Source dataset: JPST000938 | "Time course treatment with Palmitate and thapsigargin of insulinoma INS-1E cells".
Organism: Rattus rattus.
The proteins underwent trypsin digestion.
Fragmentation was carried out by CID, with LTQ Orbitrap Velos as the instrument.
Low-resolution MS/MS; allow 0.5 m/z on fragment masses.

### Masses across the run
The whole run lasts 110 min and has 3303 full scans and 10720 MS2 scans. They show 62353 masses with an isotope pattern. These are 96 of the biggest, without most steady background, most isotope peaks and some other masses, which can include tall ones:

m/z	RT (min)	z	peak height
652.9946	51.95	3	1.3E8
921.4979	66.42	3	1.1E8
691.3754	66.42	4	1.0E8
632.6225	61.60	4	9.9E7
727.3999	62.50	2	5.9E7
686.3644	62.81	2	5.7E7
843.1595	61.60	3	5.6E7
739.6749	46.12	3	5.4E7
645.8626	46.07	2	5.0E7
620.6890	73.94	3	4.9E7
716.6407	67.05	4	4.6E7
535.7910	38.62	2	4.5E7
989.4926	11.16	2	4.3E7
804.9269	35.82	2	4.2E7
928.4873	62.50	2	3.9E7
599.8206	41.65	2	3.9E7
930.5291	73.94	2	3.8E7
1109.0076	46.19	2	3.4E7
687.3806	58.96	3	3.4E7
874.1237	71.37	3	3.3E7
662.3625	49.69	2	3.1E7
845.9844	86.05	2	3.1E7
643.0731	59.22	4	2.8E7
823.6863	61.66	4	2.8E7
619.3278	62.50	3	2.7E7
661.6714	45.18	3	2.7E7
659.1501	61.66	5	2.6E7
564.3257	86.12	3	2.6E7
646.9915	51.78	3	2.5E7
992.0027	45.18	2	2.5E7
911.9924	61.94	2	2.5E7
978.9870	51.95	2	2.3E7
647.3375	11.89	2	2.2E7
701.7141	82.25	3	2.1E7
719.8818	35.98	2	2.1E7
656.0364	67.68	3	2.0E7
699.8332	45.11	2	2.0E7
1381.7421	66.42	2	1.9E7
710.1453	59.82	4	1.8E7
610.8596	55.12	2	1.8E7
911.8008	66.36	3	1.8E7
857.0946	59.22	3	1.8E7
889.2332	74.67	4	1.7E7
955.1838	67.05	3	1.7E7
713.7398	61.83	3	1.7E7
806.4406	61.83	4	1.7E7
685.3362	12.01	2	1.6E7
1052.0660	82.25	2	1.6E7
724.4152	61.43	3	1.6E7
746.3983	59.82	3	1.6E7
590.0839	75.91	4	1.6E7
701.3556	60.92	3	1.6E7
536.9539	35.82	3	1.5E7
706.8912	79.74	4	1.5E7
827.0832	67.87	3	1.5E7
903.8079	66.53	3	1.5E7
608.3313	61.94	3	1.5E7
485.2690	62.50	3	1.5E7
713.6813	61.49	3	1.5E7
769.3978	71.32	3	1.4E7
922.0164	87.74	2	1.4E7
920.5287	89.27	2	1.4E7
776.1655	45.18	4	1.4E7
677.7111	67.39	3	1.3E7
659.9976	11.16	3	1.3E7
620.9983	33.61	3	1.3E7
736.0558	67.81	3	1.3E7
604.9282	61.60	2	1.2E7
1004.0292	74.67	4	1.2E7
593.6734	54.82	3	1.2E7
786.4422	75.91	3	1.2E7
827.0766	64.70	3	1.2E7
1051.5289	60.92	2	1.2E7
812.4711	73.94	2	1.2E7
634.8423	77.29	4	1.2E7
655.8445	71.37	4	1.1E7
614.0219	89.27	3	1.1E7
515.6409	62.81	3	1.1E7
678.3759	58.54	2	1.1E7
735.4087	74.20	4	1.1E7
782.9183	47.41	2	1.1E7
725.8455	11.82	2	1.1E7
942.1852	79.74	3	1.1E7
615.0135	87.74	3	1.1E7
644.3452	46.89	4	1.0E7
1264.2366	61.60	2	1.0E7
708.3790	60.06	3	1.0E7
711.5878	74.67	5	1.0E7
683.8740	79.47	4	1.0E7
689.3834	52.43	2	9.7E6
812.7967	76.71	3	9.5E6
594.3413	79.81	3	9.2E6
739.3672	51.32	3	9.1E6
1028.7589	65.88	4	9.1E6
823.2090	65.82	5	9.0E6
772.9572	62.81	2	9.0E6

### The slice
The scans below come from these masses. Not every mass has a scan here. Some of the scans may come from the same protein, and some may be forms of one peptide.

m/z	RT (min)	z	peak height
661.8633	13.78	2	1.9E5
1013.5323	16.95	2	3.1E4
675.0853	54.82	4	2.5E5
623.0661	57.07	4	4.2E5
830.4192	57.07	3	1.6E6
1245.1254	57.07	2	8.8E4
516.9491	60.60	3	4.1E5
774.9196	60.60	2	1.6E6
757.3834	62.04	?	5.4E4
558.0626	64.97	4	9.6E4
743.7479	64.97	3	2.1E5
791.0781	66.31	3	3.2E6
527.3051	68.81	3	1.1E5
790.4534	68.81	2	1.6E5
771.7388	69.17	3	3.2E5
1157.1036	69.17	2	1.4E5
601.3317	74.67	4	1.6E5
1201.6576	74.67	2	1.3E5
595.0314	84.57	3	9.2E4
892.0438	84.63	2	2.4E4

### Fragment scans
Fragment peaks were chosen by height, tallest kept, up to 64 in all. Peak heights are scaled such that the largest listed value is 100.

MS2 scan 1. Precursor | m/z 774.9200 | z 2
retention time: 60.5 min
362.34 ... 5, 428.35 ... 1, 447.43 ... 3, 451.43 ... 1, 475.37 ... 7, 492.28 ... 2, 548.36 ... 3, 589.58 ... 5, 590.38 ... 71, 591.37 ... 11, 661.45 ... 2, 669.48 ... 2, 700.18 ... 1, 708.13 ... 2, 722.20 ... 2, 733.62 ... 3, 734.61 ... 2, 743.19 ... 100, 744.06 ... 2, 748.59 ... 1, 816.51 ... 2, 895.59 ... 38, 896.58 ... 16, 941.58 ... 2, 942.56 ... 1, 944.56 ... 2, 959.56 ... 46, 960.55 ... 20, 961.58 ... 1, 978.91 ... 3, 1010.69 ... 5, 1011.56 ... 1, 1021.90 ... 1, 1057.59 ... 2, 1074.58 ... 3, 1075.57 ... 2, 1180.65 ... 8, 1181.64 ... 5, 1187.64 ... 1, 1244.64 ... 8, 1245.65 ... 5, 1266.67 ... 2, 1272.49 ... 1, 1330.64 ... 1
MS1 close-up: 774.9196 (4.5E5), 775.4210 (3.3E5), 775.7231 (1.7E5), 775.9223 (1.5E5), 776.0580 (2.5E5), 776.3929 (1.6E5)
Ranked matches:
1) (itraq8)-GLDPEQLGM(ox)LR (almost certain)
Protein: Signal transducer and activator of transcription (Stat2, Q5XI26, Rattus norvegicus)
Assigned peaks: b1+ = 362.34; a2+ = 447.43; b2+ = 475.37; y4+ = 492.28; b3+ = 590.38; b3+ 13C = 591.37; b4-H2O+ = 669.48; y6+ = 733.62; y6+ 13C = 734.61; b5+ = 816.51; b6+ = 944.56; y8+ = 959.56; y8+ 13C = 960.55; y9+ = 1074.58; y9+ 13C = 1075.57; b9-NH3+ = 1244.64; b9-NH3+ 13C = 1245.65

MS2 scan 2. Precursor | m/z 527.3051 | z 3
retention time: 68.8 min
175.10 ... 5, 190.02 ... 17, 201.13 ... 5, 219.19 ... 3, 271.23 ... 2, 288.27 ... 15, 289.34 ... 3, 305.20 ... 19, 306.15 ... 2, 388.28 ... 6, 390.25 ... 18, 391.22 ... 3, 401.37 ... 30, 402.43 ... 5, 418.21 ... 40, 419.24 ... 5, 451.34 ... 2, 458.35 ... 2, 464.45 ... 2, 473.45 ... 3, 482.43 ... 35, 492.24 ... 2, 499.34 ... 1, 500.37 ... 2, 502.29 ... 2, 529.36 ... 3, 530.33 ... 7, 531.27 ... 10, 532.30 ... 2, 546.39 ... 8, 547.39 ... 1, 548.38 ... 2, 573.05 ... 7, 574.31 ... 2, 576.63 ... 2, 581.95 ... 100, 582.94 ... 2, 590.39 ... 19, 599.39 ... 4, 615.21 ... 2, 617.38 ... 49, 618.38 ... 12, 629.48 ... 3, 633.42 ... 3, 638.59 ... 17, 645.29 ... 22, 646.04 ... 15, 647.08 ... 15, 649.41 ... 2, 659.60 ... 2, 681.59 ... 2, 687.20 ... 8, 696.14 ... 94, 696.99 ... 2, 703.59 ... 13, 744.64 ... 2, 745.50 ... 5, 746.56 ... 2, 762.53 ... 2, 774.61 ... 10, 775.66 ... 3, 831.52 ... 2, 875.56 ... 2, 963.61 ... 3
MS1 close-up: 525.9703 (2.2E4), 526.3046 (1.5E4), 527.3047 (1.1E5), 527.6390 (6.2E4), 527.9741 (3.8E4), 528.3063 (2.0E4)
Ranked matches:
1) (ac)-M(ox)DILK(itraq8)SEILR (almost certain)
Protein: Pre-mRNA-splicing factor 18 (Prpf18, Q9JKB8, Rattus norvegicus)
Assigned peaks: y1+ = 175.10; b1+ = 190.02; y3++ = 201.13; y2+ = 288.27; b2+ = 305.20; a3+ = 390.25; y3+ = 401.37; y3+ 13C = 402.43; b3+ = 418.21; b3+ 13C = 419.24; b5-H2O++ = 473.45; b5++ = 482.43; y4+ = 530.33; b4+ = 531.27; b4+ 13C = 532.30; y7++ = 581.95; b7++ = 590.39; y5-H2O+ = 599.39; y5+ = 617.38; y5+ 13C = 618.38; y8-H2O++ = 629.48; y8++ = 638.59; b8++ = 647.08; y9-H2O++ = 687.20; y9++ = 696.14; b9++ = 703.59; b5+ = 963.61

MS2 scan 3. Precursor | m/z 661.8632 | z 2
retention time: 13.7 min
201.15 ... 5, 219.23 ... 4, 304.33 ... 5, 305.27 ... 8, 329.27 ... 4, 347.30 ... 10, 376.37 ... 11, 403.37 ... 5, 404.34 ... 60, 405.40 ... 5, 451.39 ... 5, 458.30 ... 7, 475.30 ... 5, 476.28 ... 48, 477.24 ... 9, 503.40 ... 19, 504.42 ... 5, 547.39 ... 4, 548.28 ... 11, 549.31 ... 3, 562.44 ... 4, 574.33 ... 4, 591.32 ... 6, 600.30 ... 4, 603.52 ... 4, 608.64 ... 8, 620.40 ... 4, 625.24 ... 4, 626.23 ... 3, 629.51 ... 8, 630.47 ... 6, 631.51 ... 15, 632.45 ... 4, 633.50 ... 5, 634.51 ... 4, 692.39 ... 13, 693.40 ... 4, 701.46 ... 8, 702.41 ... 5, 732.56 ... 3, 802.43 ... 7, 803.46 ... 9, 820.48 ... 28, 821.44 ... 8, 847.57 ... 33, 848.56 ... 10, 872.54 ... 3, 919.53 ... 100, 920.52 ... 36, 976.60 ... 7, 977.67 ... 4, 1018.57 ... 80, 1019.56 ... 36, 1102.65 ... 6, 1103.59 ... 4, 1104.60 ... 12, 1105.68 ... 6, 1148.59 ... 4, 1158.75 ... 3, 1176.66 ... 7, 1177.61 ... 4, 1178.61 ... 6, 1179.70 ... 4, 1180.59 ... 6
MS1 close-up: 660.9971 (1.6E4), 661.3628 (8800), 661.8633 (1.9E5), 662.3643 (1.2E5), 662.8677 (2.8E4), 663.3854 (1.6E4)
Ranked matches:
1) (itraq8)-VVQTDETAR (almost certain)
Protein: Ubiquitin-like modifier activating enzyme 6 (Uba6, A0ABK0LTY5, Rattus norvegicus)
Assigned peaks: y3-H2O+ = 329.27; y3+ = 347.30; a1+ = 376.37; b1+ = 404.34; b1+ 13C = 405.40; y4-H2O+ = 458.30; y4+ = 476.28; y4+ 13C = 477.24; b2+ = 503.40; b2+ 13C = 504.42; y5-NH3+ = 574.33; y5+ = 591.32; a3+ = 603.52; b3+ = 631.51; b3+ 13C = 632.45; y6+ = 692.39; y6+ 13C = 693.40; b4+ = 732.56; y7-H2O+ = 802.43; y7-NH3+ = 803.46; y7+ = 820.48; y7+ 13C = 821.44; b5+ = 847.57; b5+ 13C = 848.56; y8+ = 919.53; y8+ 13C = 920.52; b6+ = 976.60; b6+ 13C = 977.67; b8+ = 1148.59

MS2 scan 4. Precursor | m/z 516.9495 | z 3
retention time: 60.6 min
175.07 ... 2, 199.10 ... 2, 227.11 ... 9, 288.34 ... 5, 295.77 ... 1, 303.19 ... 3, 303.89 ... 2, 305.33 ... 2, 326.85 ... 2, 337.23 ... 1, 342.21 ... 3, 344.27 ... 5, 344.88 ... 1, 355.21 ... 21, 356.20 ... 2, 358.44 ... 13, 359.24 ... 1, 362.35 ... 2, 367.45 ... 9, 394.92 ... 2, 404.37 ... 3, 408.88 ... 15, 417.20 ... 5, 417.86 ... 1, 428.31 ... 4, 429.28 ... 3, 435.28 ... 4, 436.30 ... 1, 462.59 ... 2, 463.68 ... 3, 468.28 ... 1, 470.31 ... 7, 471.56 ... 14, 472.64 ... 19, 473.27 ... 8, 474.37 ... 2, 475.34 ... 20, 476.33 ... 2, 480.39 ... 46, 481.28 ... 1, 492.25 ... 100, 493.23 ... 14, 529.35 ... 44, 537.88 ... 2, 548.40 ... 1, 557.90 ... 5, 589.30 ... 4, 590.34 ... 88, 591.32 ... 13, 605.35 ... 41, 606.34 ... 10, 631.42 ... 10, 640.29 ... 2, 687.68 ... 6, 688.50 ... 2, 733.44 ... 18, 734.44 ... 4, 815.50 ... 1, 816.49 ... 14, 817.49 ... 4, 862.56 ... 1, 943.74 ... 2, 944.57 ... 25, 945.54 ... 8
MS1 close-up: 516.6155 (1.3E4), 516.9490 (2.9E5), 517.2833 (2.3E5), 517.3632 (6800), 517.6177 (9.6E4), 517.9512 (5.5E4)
The same neutral mass as scan 1, in a different charge state and at about the same time. The peaks in common include that scan's b1+, b2+, b3+, b5+, b6+, y4+ and y6+.
Ranked matches:
1) (itraq8)-GLDPEQLGM(ox)LR (almost certain)
Protein: Signal transducer and activator of transcription (Stat2, Q5XI26, Rattus norvegicus)
Assigned peaks: y2+ = 288.34; y5++ = 303.19; b1+ = 362.35; y6++ = 367.45; b5++ = 408.88; y3-H2O+ = 417.20; y3+ = 435.28; y3+ 13C = 436.30; b6++ = 472.64; b2+ = 475.34; b2+ 13C = 476.33; y8++ = 480.39; y4+ = 492.25; y4+ 13C = 493.23; b7++ = 529.35; y9++ = 537.88; b8++ = 557.90; b3+ = 590.34; b3+ 13C = 591.32; y5+ = 605.35; y5+ 13C = 606.34; b9++ = 631.42; y6+ = 733.44; y6+ 13C = 734.44; b5+ = 816.49; b5+ 13C = 817.49; b6+ = 944.57; b6+ 13C = 945.54

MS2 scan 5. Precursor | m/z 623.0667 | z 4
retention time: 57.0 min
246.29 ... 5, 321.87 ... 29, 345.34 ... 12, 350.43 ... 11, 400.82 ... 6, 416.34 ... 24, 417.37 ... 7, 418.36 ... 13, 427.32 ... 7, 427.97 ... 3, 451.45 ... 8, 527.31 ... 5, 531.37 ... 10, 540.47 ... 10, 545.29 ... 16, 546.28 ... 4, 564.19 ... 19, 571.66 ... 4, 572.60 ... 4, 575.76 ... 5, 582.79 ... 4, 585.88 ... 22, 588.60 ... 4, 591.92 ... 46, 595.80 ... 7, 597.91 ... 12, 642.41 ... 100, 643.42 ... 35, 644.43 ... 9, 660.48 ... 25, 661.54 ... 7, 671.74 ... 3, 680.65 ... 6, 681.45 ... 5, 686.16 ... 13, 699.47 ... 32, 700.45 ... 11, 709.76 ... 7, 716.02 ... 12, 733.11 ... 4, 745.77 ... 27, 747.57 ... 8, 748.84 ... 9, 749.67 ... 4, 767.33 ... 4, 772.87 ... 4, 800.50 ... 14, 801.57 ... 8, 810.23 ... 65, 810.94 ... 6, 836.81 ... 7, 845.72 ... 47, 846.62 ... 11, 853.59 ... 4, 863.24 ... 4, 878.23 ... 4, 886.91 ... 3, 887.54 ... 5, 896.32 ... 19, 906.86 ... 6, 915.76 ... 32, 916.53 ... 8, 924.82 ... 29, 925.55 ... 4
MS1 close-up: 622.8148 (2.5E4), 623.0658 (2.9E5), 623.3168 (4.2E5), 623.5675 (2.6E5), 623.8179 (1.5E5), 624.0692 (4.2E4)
Ranked matches:
1) (itraq8)-LLESPYHSEEEATGPEAVAR (almost certain)
Protein: Selenoprotein O (Selenoo, B2GVA1, Rattus norvegicus)
Assigned peaks: y2+ = 246.29; y6++ = 321.87; y3+ = 345.34; y7++ = 350.43; y8++ = 400.82; y4+ = 416.34; y4+ 13C = 417.37; b1+ = 418.36; y5-H2O+ = 527.31; b2+ = 531.37; y5+ = 545.29; y5+ 13C = 546.28; y6+ = 642.41; y6+ 13C = 643.42; b3+ = 660.48; b3+ 13C = 661.54; y7+ = 699.47; y7+ 13C = 700.45; b10++ = 745.77; b4+ = 747.57; y8+ = 800.50; y8+ 13C = 801.57; b11++ = 810.23; b12++ = 845.72; y9-H2O+ = 853.59; b13++ = 896.32; y17++ = 915.76; b14++ = 924.82

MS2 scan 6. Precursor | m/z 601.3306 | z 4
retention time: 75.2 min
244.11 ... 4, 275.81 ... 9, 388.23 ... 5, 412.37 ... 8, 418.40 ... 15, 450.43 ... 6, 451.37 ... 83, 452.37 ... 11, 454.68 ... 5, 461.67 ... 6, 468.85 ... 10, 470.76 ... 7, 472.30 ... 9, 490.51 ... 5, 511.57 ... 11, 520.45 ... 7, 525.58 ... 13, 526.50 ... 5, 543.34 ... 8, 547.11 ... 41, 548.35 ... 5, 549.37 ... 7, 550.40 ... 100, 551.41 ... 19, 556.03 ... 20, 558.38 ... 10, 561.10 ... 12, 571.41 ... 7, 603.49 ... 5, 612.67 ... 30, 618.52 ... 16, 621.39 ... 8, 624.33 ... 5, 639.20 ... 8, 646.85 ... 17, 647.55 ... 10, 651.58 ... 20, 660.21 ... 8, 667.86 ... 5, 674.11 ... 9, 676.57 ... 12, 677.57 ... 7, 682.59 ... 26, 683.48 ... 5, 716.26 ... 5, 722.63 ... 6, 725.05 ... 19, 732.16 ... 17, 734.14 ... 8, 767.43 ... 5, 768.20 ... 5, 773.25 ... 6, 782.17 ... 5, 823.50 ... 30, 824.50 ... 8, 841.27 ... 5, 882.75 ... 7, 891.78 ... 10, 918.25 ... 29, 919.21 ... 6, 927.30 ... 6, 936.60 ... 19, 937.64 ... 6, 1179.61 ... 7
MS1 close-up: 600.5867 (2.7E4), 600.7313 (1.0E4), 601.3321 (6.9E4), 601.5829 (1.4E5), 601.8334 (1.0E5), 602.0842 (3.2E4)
Ranked matches:
1) (itraq8)-LEEM(ox)INELAVAM(ox)TAVK(itraq8) (almost certain)
Protein: Transmembrane emp24 domain-containing protein 2 (Tmed2, Q63524, Rattus norvegicus)
Assigned peaks: y2++ = 275.81; b1+ = 418.40; y1+ = 451.37; y1+ 13C = 452.37; b5++ = 468.85; y7++ = 520.45; y8-H2O++ = 547.11; y2+ = 550.40; y2+ 13C = 551.41; y8++ = 556.03; y9++ = 612.67; y3+ = 621.39; b8++ = 646.85; b3+ = 676.57; b9++ = 682.59; y4+ = 722.63; y11-H2O++ = 725.05; b10++ = 732.16; y11++ = 734.14; b11++ = 767.43; b4+ = 823.50; b4+ 13C = 824.50; b13++ = 891.78; b14-H2O++ = 918.25; b5+ = 936.60; b5+ 13C = 937.64; b7+ = 1179.61

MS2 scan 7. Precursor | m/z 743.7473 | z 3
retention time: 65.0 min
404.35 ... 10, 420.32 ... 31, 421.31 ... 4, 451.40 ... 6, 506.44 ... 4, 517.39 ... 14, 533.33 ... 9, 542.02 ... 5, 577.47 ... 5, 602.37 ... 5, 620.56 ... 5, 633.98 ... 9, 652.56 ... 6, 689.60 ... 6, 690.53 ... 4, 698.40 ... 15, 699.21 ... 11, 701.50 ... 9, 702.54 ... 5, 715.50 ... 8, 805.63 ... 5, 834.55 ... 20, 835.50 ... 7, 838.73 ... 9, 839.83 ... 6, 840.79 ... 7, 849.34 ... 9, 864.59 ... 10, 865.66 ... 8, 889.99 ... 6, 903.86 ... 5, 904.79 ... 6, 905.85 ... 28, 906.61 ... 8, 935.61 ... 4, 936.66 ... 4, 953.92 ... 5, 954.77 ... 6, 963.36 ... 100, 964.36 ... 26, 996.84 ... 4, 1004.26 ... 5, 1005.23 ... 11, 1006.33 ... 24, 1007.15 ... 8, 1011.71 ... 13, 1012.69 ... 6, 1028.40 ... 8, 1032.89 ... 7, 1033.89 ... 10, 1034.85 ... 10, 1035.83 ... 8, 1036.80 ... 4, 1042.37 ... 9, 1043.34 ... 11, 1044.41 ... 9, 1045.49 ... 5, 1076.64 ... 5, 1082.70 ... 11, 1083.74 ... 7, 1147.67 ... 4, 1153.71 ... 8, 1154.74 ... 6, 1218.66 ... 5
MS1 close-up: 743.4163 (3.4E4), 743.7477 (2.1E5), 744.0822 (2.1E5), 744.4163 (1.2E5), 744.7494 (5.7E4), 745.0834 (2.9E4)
Ranked matches:
1) (itraq8)-DLSVDELAAFQK(itraq8)ER (almost certain)
Protein: Large ribosomal subunit protein uL11m (Mrpl11, Q5XIE3, Rattus norvegicus)
Assigned peaks: b1+ = 420.32; b1+ 13C = 421.31; y5++ = 506.44; b2+ = 533.33; y6++ = 542.02; y7++ = 577.47; b3-H2O+ = 602.37; b3+ = 620.56; y8++ = 633.98; y9++ = 698.40; b4-H2O+ = 701.50; b4-H2O+ 13C = 702.54; y11++ = 805.63; b5+ = 834.55; b5+ 13C = 835.50; y12++ = 849.34; y4+ = 864.59; y13++ = 905.85; a6+ = 935.61; b12++ or b6+ = 963.36; y5+ = 1011.71; y5+ 13C = 1012.69; b13++ = 1028.40; b7+ = 1076.64; y6+ = 1082.70; y6+ 13C = 1083.74; b8+ = 1147.67; y7+ = 1153.71; y7+ 13C = 1154.74; b9+ = 1218.66

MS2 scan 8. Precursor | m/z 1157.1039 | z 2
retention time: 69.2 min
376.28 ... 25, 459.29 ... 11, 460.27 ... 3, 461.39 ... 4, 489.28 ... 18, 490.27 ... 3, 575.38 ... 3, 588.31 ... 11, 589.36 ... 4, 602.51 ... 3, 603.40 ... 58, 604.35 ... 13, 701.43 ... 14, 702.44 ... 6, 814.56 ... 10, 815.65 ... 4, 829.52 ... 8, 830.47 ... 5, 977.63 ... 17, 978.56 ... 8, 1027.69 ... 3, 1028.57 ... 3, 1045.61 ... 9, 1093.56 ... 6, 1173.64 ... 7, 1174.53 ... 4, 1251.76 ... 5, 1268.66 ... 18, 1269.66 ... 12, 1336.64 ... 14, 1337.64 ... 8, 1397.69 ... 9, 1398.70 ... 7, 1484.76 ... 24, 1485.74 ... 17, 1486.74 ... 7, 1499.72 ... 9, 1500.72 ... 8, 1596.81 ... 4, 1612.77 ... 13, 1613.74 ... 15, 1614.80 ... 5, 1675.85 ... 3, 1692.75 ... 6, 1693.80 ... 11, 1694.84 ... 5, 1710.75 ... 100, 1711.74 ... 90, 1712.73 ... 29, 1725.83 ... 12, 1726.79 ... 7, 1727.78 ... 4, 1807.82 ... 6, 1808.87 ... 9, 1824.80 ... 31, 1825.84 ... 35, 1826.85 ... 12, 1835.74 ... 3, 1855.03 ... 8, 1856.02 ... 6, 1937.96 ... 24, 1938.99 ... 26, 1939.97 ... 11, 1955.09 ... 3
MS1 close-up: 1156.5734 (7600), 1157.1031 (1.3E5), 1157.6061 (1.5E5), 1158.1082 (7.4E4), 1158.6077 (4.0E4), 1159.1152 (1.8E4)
Ranked matches:
1) (itraq8)-ALNPESEQYYIIEVNAR (almost certain)
Protein: Multifunctional protein CAD (Cad, A0A8I5ZMM2, Rattus norvegicus)
Assigned peaks: b1+ = 376.28; y4+ = 459.29; y4+ 13C = 460.27; a2+ = 461.39; b2+ or y8++ = 489.28; a3+ = 575.38; y5+ = 588.31; y5+ 13C = 589.36; b3+ = 603.40; b3+ 13C = 604.35; y6+ = 701.43; y6+ 13C = 702.44; y7+ = 814.56; y7+ 13C = 815.65; b5+ = 829.52; b5+ 13C = 830.47; y8+ = 977.63; y8+ 13C = 978.56; b7+ = 1045.61; b8+ = 1173.64; b8+ 13C = 1174.53; y10-NH3+ = 1251.76; y10+ = 1268.66; y10+ 13C = 1269.66; b9+ = 1336.64; b9+ 13C = 1337.64; y11+ = 1397.69; y11+ 13C = 1398.70; y12+ = 1484.76; y12+ 13C = 1485.74; b10+ = 1499.72; b10+ 13C = 1500.72; y13-NH3+ = 1596.81; b11+ = 1612.77; y13+ = 1613.74; y13+ 13C = 1614.80; y14-H2O+ = 1692.75; y14-NH3+ = 1693.80; y14-NH3+ 13C = 1694.84; y14+ = 1710.75; y14+ 13C = 1711.74; b12+ = 1725.83; b12+ 13C = 1726.79; y15-NH3+ = 1807.82; y15+ = 1824.80; y15+ 13C = 1825.84; b13+ = 1855.03; b13+ 13C = 1856.02; y16+ = 1937.96; y16+ 13C = 1938.99

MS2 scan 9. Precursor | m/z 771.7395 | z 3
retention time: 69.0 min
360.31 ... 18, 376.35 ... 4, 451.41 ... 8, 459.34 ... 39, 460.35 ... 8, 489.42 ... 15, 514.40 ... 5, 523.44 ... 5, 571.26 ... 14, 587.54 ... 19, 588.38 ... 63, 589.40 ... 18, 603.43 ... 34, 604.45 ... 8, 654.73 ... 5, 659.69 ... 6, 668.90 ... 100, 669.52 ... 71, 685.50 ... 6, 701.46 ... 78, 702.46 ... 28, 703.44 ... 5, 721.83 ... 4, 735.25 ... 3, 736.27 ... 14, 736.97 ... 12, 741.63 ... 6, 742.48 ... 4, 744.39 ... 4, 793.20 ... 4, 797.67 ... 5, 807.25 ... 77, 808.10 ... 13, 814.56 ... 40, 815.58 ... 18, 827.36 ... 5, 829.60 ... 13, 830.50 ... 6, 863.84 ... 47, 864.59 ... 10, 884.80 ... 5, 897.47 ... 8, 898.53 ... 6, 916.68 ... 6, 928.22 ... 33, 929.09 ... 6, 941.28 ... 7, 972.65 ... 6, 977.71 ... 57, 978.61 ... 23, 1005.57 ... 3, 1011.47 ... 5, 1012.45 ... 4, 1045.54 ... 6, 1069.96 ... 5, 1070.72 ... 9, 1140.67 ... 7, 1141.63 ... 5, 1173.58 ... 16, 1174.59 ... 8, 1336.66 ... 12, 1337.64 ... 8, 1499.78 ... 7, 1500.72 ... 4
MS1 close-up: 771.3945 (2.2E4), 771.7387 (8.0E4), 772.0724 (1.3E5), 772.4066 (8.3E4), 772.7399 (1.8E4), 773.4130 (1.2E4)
The same neutral mass as scan 8, at another charge and at about the same time. Recurring here: that scan's b7+, b8+, b9+, b10+, y4+, y5+, y6+ and y7+.
Ranked matches:
1) (itraq8)-ALNPESEQYYIIEVNAR (almost certain)
Protein: Multifunctional protein CAD (Cad, A0A8I5ZMM2, Rattus norvegicus)
Assigned peaks: y3+ = 360.31; b1+ = 376.35; y4+ = 459.34; y4+ 13C = 460.35; b2+ = 489.42; y9++ or y5-NH3+ = 571.26; b8++ = 587.54; y5+ = 588.38; y5+ 13C = 589.40; b3+ = 603.43; b3+ 13C = 604.45; b9++ = 668.90; y6+ = 701.46; y6+ 13C = 702.46; b11++ or y13++ = 807.25; y7+ = 814.56; y7+ 13C = 815.58; b5+ = 829.60; b5+ 13C = 830.50; b12++ = 863.84; b6+ = 916.68; b13++ = 928.22; b14++ or y8+ = 977.71; b7+ = 1045.54; y9+ = 1140.67; y9+ 13C = 1141.63; b8+ = 1173.58; b8+ 13C = 1174.59; b9+ = 1336.66; b9+ 13C = 1337.64; b10+ = 1499.78; b10+ 13C = 1500.72

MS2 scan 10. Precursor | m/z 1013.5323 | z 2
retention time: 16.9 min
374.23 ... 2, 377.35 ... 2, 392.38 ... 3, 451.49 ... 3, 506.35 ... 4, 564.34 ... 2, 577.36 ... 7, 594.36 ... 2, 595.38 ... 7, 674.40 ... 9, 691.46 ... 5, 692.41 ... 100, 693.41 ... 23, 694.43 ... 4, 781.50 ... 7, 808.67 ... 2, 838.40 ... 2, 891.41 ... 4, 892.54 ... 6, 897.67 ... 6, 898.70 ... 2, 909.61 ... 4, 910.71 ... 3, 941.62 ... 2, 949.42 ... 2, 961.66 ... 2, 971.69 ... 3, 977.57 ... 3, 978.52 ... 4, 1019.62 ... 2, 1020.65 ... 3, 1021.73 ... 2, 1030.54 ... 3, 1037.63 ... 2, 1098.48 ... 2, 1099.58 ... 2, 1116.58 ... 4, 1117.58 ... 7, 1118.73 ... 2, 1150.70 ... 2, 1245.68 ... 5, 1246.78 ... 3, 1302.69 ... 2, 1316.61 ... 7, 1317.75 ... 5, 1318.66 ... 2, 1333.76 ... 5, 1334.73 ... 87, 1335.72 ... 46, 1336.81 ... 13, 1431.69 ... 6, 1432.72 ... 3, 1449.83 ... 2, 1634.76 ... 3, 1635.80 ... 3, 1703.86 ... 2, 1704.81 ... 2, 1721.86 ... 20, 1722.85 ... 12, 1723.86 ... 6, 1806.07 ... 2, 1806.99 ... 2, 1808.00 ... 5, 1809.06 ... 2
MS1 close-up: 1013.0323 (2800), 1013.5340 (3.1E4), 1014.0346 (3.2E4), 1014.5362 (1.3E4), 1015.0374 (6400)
Ranked matches:
1) (itraq8)-SGGADPSLQQGEGSK(itraq8) (almost certain)
Protein: Signal recognition particle 19 kDa protein (Srp19, A0A8I6AFH8, Rattus norvegicus)
Assigned peaks: b1+ = 392.38; y1+ = 451.49; b3+ = 506.35; y3+ = 595.38; b5-H2O+ = 674.40; b5+ = 692.41; b5+ 13C = 693.41; y5+ = 781.50; y6-NH3+ = 892.54; y6+ = 909.61; y6+ 13C = 910.71; b8-H2O+ = 971.69; y7-H2O+ = 1019.62; y7-NH3+ = 1020.65; y7-NH3+ 13C = 1021.73; y7+ = 1037.63; b9+ = 1117.58; b9+ 13C = 1118.73; y8+ = 1150.70; b10+ = 1245.68; b10+ 13C = 1246.78; b11+ = 1302.69; y10+ = 1334.73; y10+ 13C = 1335.72; b12+ = 1431.69; y11+ = 1449.83; y14+ = 1634.76; y14+ 13C = 1635.80

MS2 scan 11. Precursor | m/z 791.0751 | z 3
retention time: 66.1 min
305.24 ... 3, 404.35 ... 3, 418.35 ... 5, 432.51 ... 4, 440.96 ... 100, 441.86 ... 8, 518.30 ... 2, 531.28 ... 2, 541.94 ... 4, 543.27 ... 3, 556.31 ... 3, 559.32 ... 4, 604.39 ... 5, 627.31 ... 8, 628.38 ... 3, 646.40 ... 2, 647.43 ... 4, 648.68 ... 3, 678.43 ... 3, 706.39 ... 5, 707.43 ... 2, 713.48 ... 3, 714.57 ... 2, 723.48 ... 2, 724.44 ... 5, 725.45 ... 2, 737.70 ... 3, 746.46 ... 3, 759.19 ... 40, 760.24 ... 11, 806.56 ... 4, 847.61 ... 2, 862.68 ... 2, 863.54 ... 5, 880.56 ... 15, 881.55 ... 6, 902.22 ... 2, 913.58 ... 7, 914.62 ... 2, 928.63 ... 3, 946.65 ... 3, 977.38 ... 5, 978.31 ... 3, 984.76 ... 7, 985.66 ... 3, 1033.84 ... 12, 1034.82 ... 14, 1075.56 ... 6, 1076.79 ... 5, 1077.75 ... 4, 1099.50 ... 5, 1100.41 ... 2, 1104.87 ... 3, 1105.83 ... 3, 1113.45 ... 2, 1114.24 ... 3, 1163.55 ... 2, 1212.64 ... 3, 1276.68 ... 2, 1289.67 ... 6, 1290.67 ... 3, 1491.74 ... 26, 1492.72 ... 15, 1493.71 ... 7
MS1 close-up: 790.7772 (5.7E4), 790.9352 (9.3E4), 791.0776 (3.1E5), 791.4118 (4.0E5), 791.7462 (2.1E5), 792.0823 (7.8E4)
Ranked matches:
1) (itraq8)-VNEISVEVDSDPRAAYFR (almost certain)
Protein: Multifunctional protein CAD (Cad, A0A8I5ZMM2, Rattus norvegicus)
Assigned peaks: b1+ = 404.35; y7++ = 440.96; b2+ = 518.30; y9++ = 541.94; y4+ = 556.31; y5+ = 627.31; y5+ 13C = 628.38; b3+ = 647.43; y12++ = 713.48; b11++ = 746.46; y14++ = 806.56; b5+ = 847.61; y7+ = 880.56; y7+ 13C = 881.55; b6+ = 946.65; y8-H2O+ = 977.38; y8-H2O+ 13C = 978.31; b7+ = 1075.56; b9+ = 1289.67; b9+ 13C = 1290.67; b11+ = 1491.74; b11+ 13C = 1492.72

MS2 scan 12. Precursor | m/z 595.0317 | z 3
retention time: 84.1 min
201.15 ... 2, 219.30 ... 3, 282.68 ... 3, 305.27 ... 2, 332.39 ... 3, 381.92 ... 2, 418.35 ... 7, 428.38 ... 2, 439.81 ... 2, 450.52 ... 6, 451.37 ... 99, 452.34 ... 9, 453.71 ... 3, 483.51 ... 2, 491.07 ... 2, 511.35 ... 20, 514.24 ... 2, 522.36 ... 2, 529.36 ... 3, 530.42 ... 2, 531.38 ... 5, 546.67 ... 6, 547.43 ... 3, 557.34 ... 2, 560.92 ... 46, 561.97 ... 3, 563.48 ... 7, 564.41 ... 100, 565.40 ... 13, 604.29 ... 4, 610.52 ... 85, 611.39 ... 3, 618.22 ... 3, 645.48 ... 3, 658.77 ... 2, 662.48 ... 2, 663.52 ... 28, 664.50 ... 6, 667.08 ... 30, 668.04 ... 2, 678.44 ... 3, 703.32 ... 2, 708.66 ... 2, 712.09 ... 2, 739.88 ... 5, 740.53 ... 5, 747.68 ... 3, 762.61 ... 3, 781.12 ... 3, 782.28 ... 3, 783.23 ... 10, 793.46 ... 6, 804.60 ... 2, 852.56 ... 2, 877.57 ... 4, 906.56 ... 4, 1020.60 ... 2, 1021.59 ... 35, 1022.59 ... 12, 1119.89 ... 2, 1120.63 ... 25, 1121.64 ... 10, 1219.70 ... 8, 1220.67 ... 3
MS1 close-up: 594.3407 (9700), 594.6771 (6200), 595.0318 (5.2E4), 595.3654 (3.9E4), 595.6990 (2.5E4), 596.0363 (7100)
Ranked matches:
1) (itraq8)-ILM(ox)DLDVVLK(itraq8) (almost certain)
Protein: Dual specificity mitogen-activated protein kinase kinase 7 (Map2k7, Q4KSH7, Rattus norvegicus)
Assigned peaks: y2++ = 282.68; y3++ = 332.39; b1+ = 418.35; y1+ = 451.37; y1+ 13C = 452.34; b5++ = 453.71; b6++ = 511.35; b2+ = 531.38; b7++ = 560.92; y2+ = 564.41; y2+ 13C = 565.40; b8++ = 610.52; y3-H2O+ = 645.48; y3+ = 663.52; y3+ 13C = 664.50; b9++ = 667.08; b3+ = 678.44; y4+ = 762.61; b4+ = 793.46; y5+ = 877.57; b5+ = 906.56; b6+ = 1021.59; b6+ 13C = 1022.59; b7+ = 1120.63; b7+ 13C = 1121.64; b8+ = 1219.70; b8+ 13C = 1220.67

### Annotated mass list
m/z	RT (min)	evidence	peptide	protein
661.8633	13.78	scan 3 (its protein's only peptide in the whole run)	(itraq8)-VVQTDETAR	Uba6 (rests on one peptide)
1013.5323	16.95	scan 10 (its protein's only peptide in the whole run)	(itraq8)-SGGADPSLQQGEGSK(itraq8)	Srp19 (rests on one peptide)
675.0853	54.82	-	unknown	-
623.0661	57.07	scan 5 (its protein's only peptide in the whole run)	(itraq8)-LLESPYHSEEEATGPEAVAR	Selenoo (rests on one peptide)
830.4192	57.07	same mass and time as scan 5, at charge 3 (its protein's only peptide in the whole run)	(itraq8)-LLESPYHSEEEATGPEAVAR	Selenoo (rests on one peptide)
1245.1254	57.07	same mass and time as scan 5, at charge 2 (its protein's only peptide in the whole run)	(itraq8)-LLESPYHSEEEATGPEAVAR	Selenoo (rests on one peptide)
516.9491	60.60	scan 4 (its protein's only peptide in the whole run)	(itraq8)-GLDPEQLGM(ox)LR	Stat2 (rests on one peptide)
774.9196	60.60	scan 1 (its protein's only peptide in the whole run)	(itraq8)-GLDPEQLGM(ox)LR	Stat2 (rests on one peptide)
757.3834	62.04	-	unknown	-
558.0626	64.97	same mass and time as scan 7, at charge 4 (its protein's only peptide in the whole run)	(itraq8)-DLSVDELAAFQK(itraq8)ER	Mrpl11 (rests on one peptide)
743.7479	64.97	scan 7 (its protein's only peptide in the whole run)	(itraq8)-DLSVDELAAFQK(itraq8)ER	Mrpl11 (rests on one peptide)
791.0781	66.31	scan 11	(itraq8)-VNEISVEVDSDPRAAYFR	Cad
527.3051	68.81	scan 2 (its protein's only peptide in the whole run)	(ac)-M(ox)DILK(itraq8)SEILR	Prpf18 (rests on one peptide)
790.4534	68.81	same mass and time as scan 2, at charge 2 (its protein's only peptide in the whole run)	(ac)-M(ox)DILK(itraq8)SEILR	Prpf18 (rests on one peptide)
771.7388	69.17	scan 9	(itraq8)-ALNPESEQYYIIEVNAR	Cad
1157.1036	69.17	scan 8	(itraq8)-ALNPESEQYYIIEVNAR	Cad
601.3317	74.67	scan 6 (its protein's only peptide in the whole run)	(itraq8)-LEEM(ox)INELAVAM(ox)TAVK(itraq8)	Tmed2 (rests on one peptide)
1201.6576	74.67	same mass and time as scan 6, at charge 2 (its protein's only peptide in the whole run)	(itraq8)-LEEM(ox)INELAVAM(ox)TAVK(itraq8)	Tmed2 (rests on one peptide)
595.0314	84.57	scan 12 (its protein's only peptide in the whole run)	(itraq8)-ILM(ox)DLDVVLK(itraq8)	Map2k7 (rests on one peptide)
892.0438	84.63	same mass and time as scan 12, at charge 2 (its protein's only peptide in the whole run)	(itraq8)-ILM(ox)DLDVVLK(itraq8)	Map2k7 (rests on one peptide)

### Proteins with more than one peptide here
- Scans 8, 9 and 11: 2 peptides of Multifunctional protein CAD (Cad, A0A8I5ZMM2, Rattus norvegicus). These scans cover residues 749-765 and 2284-2301 of its 2321 residues.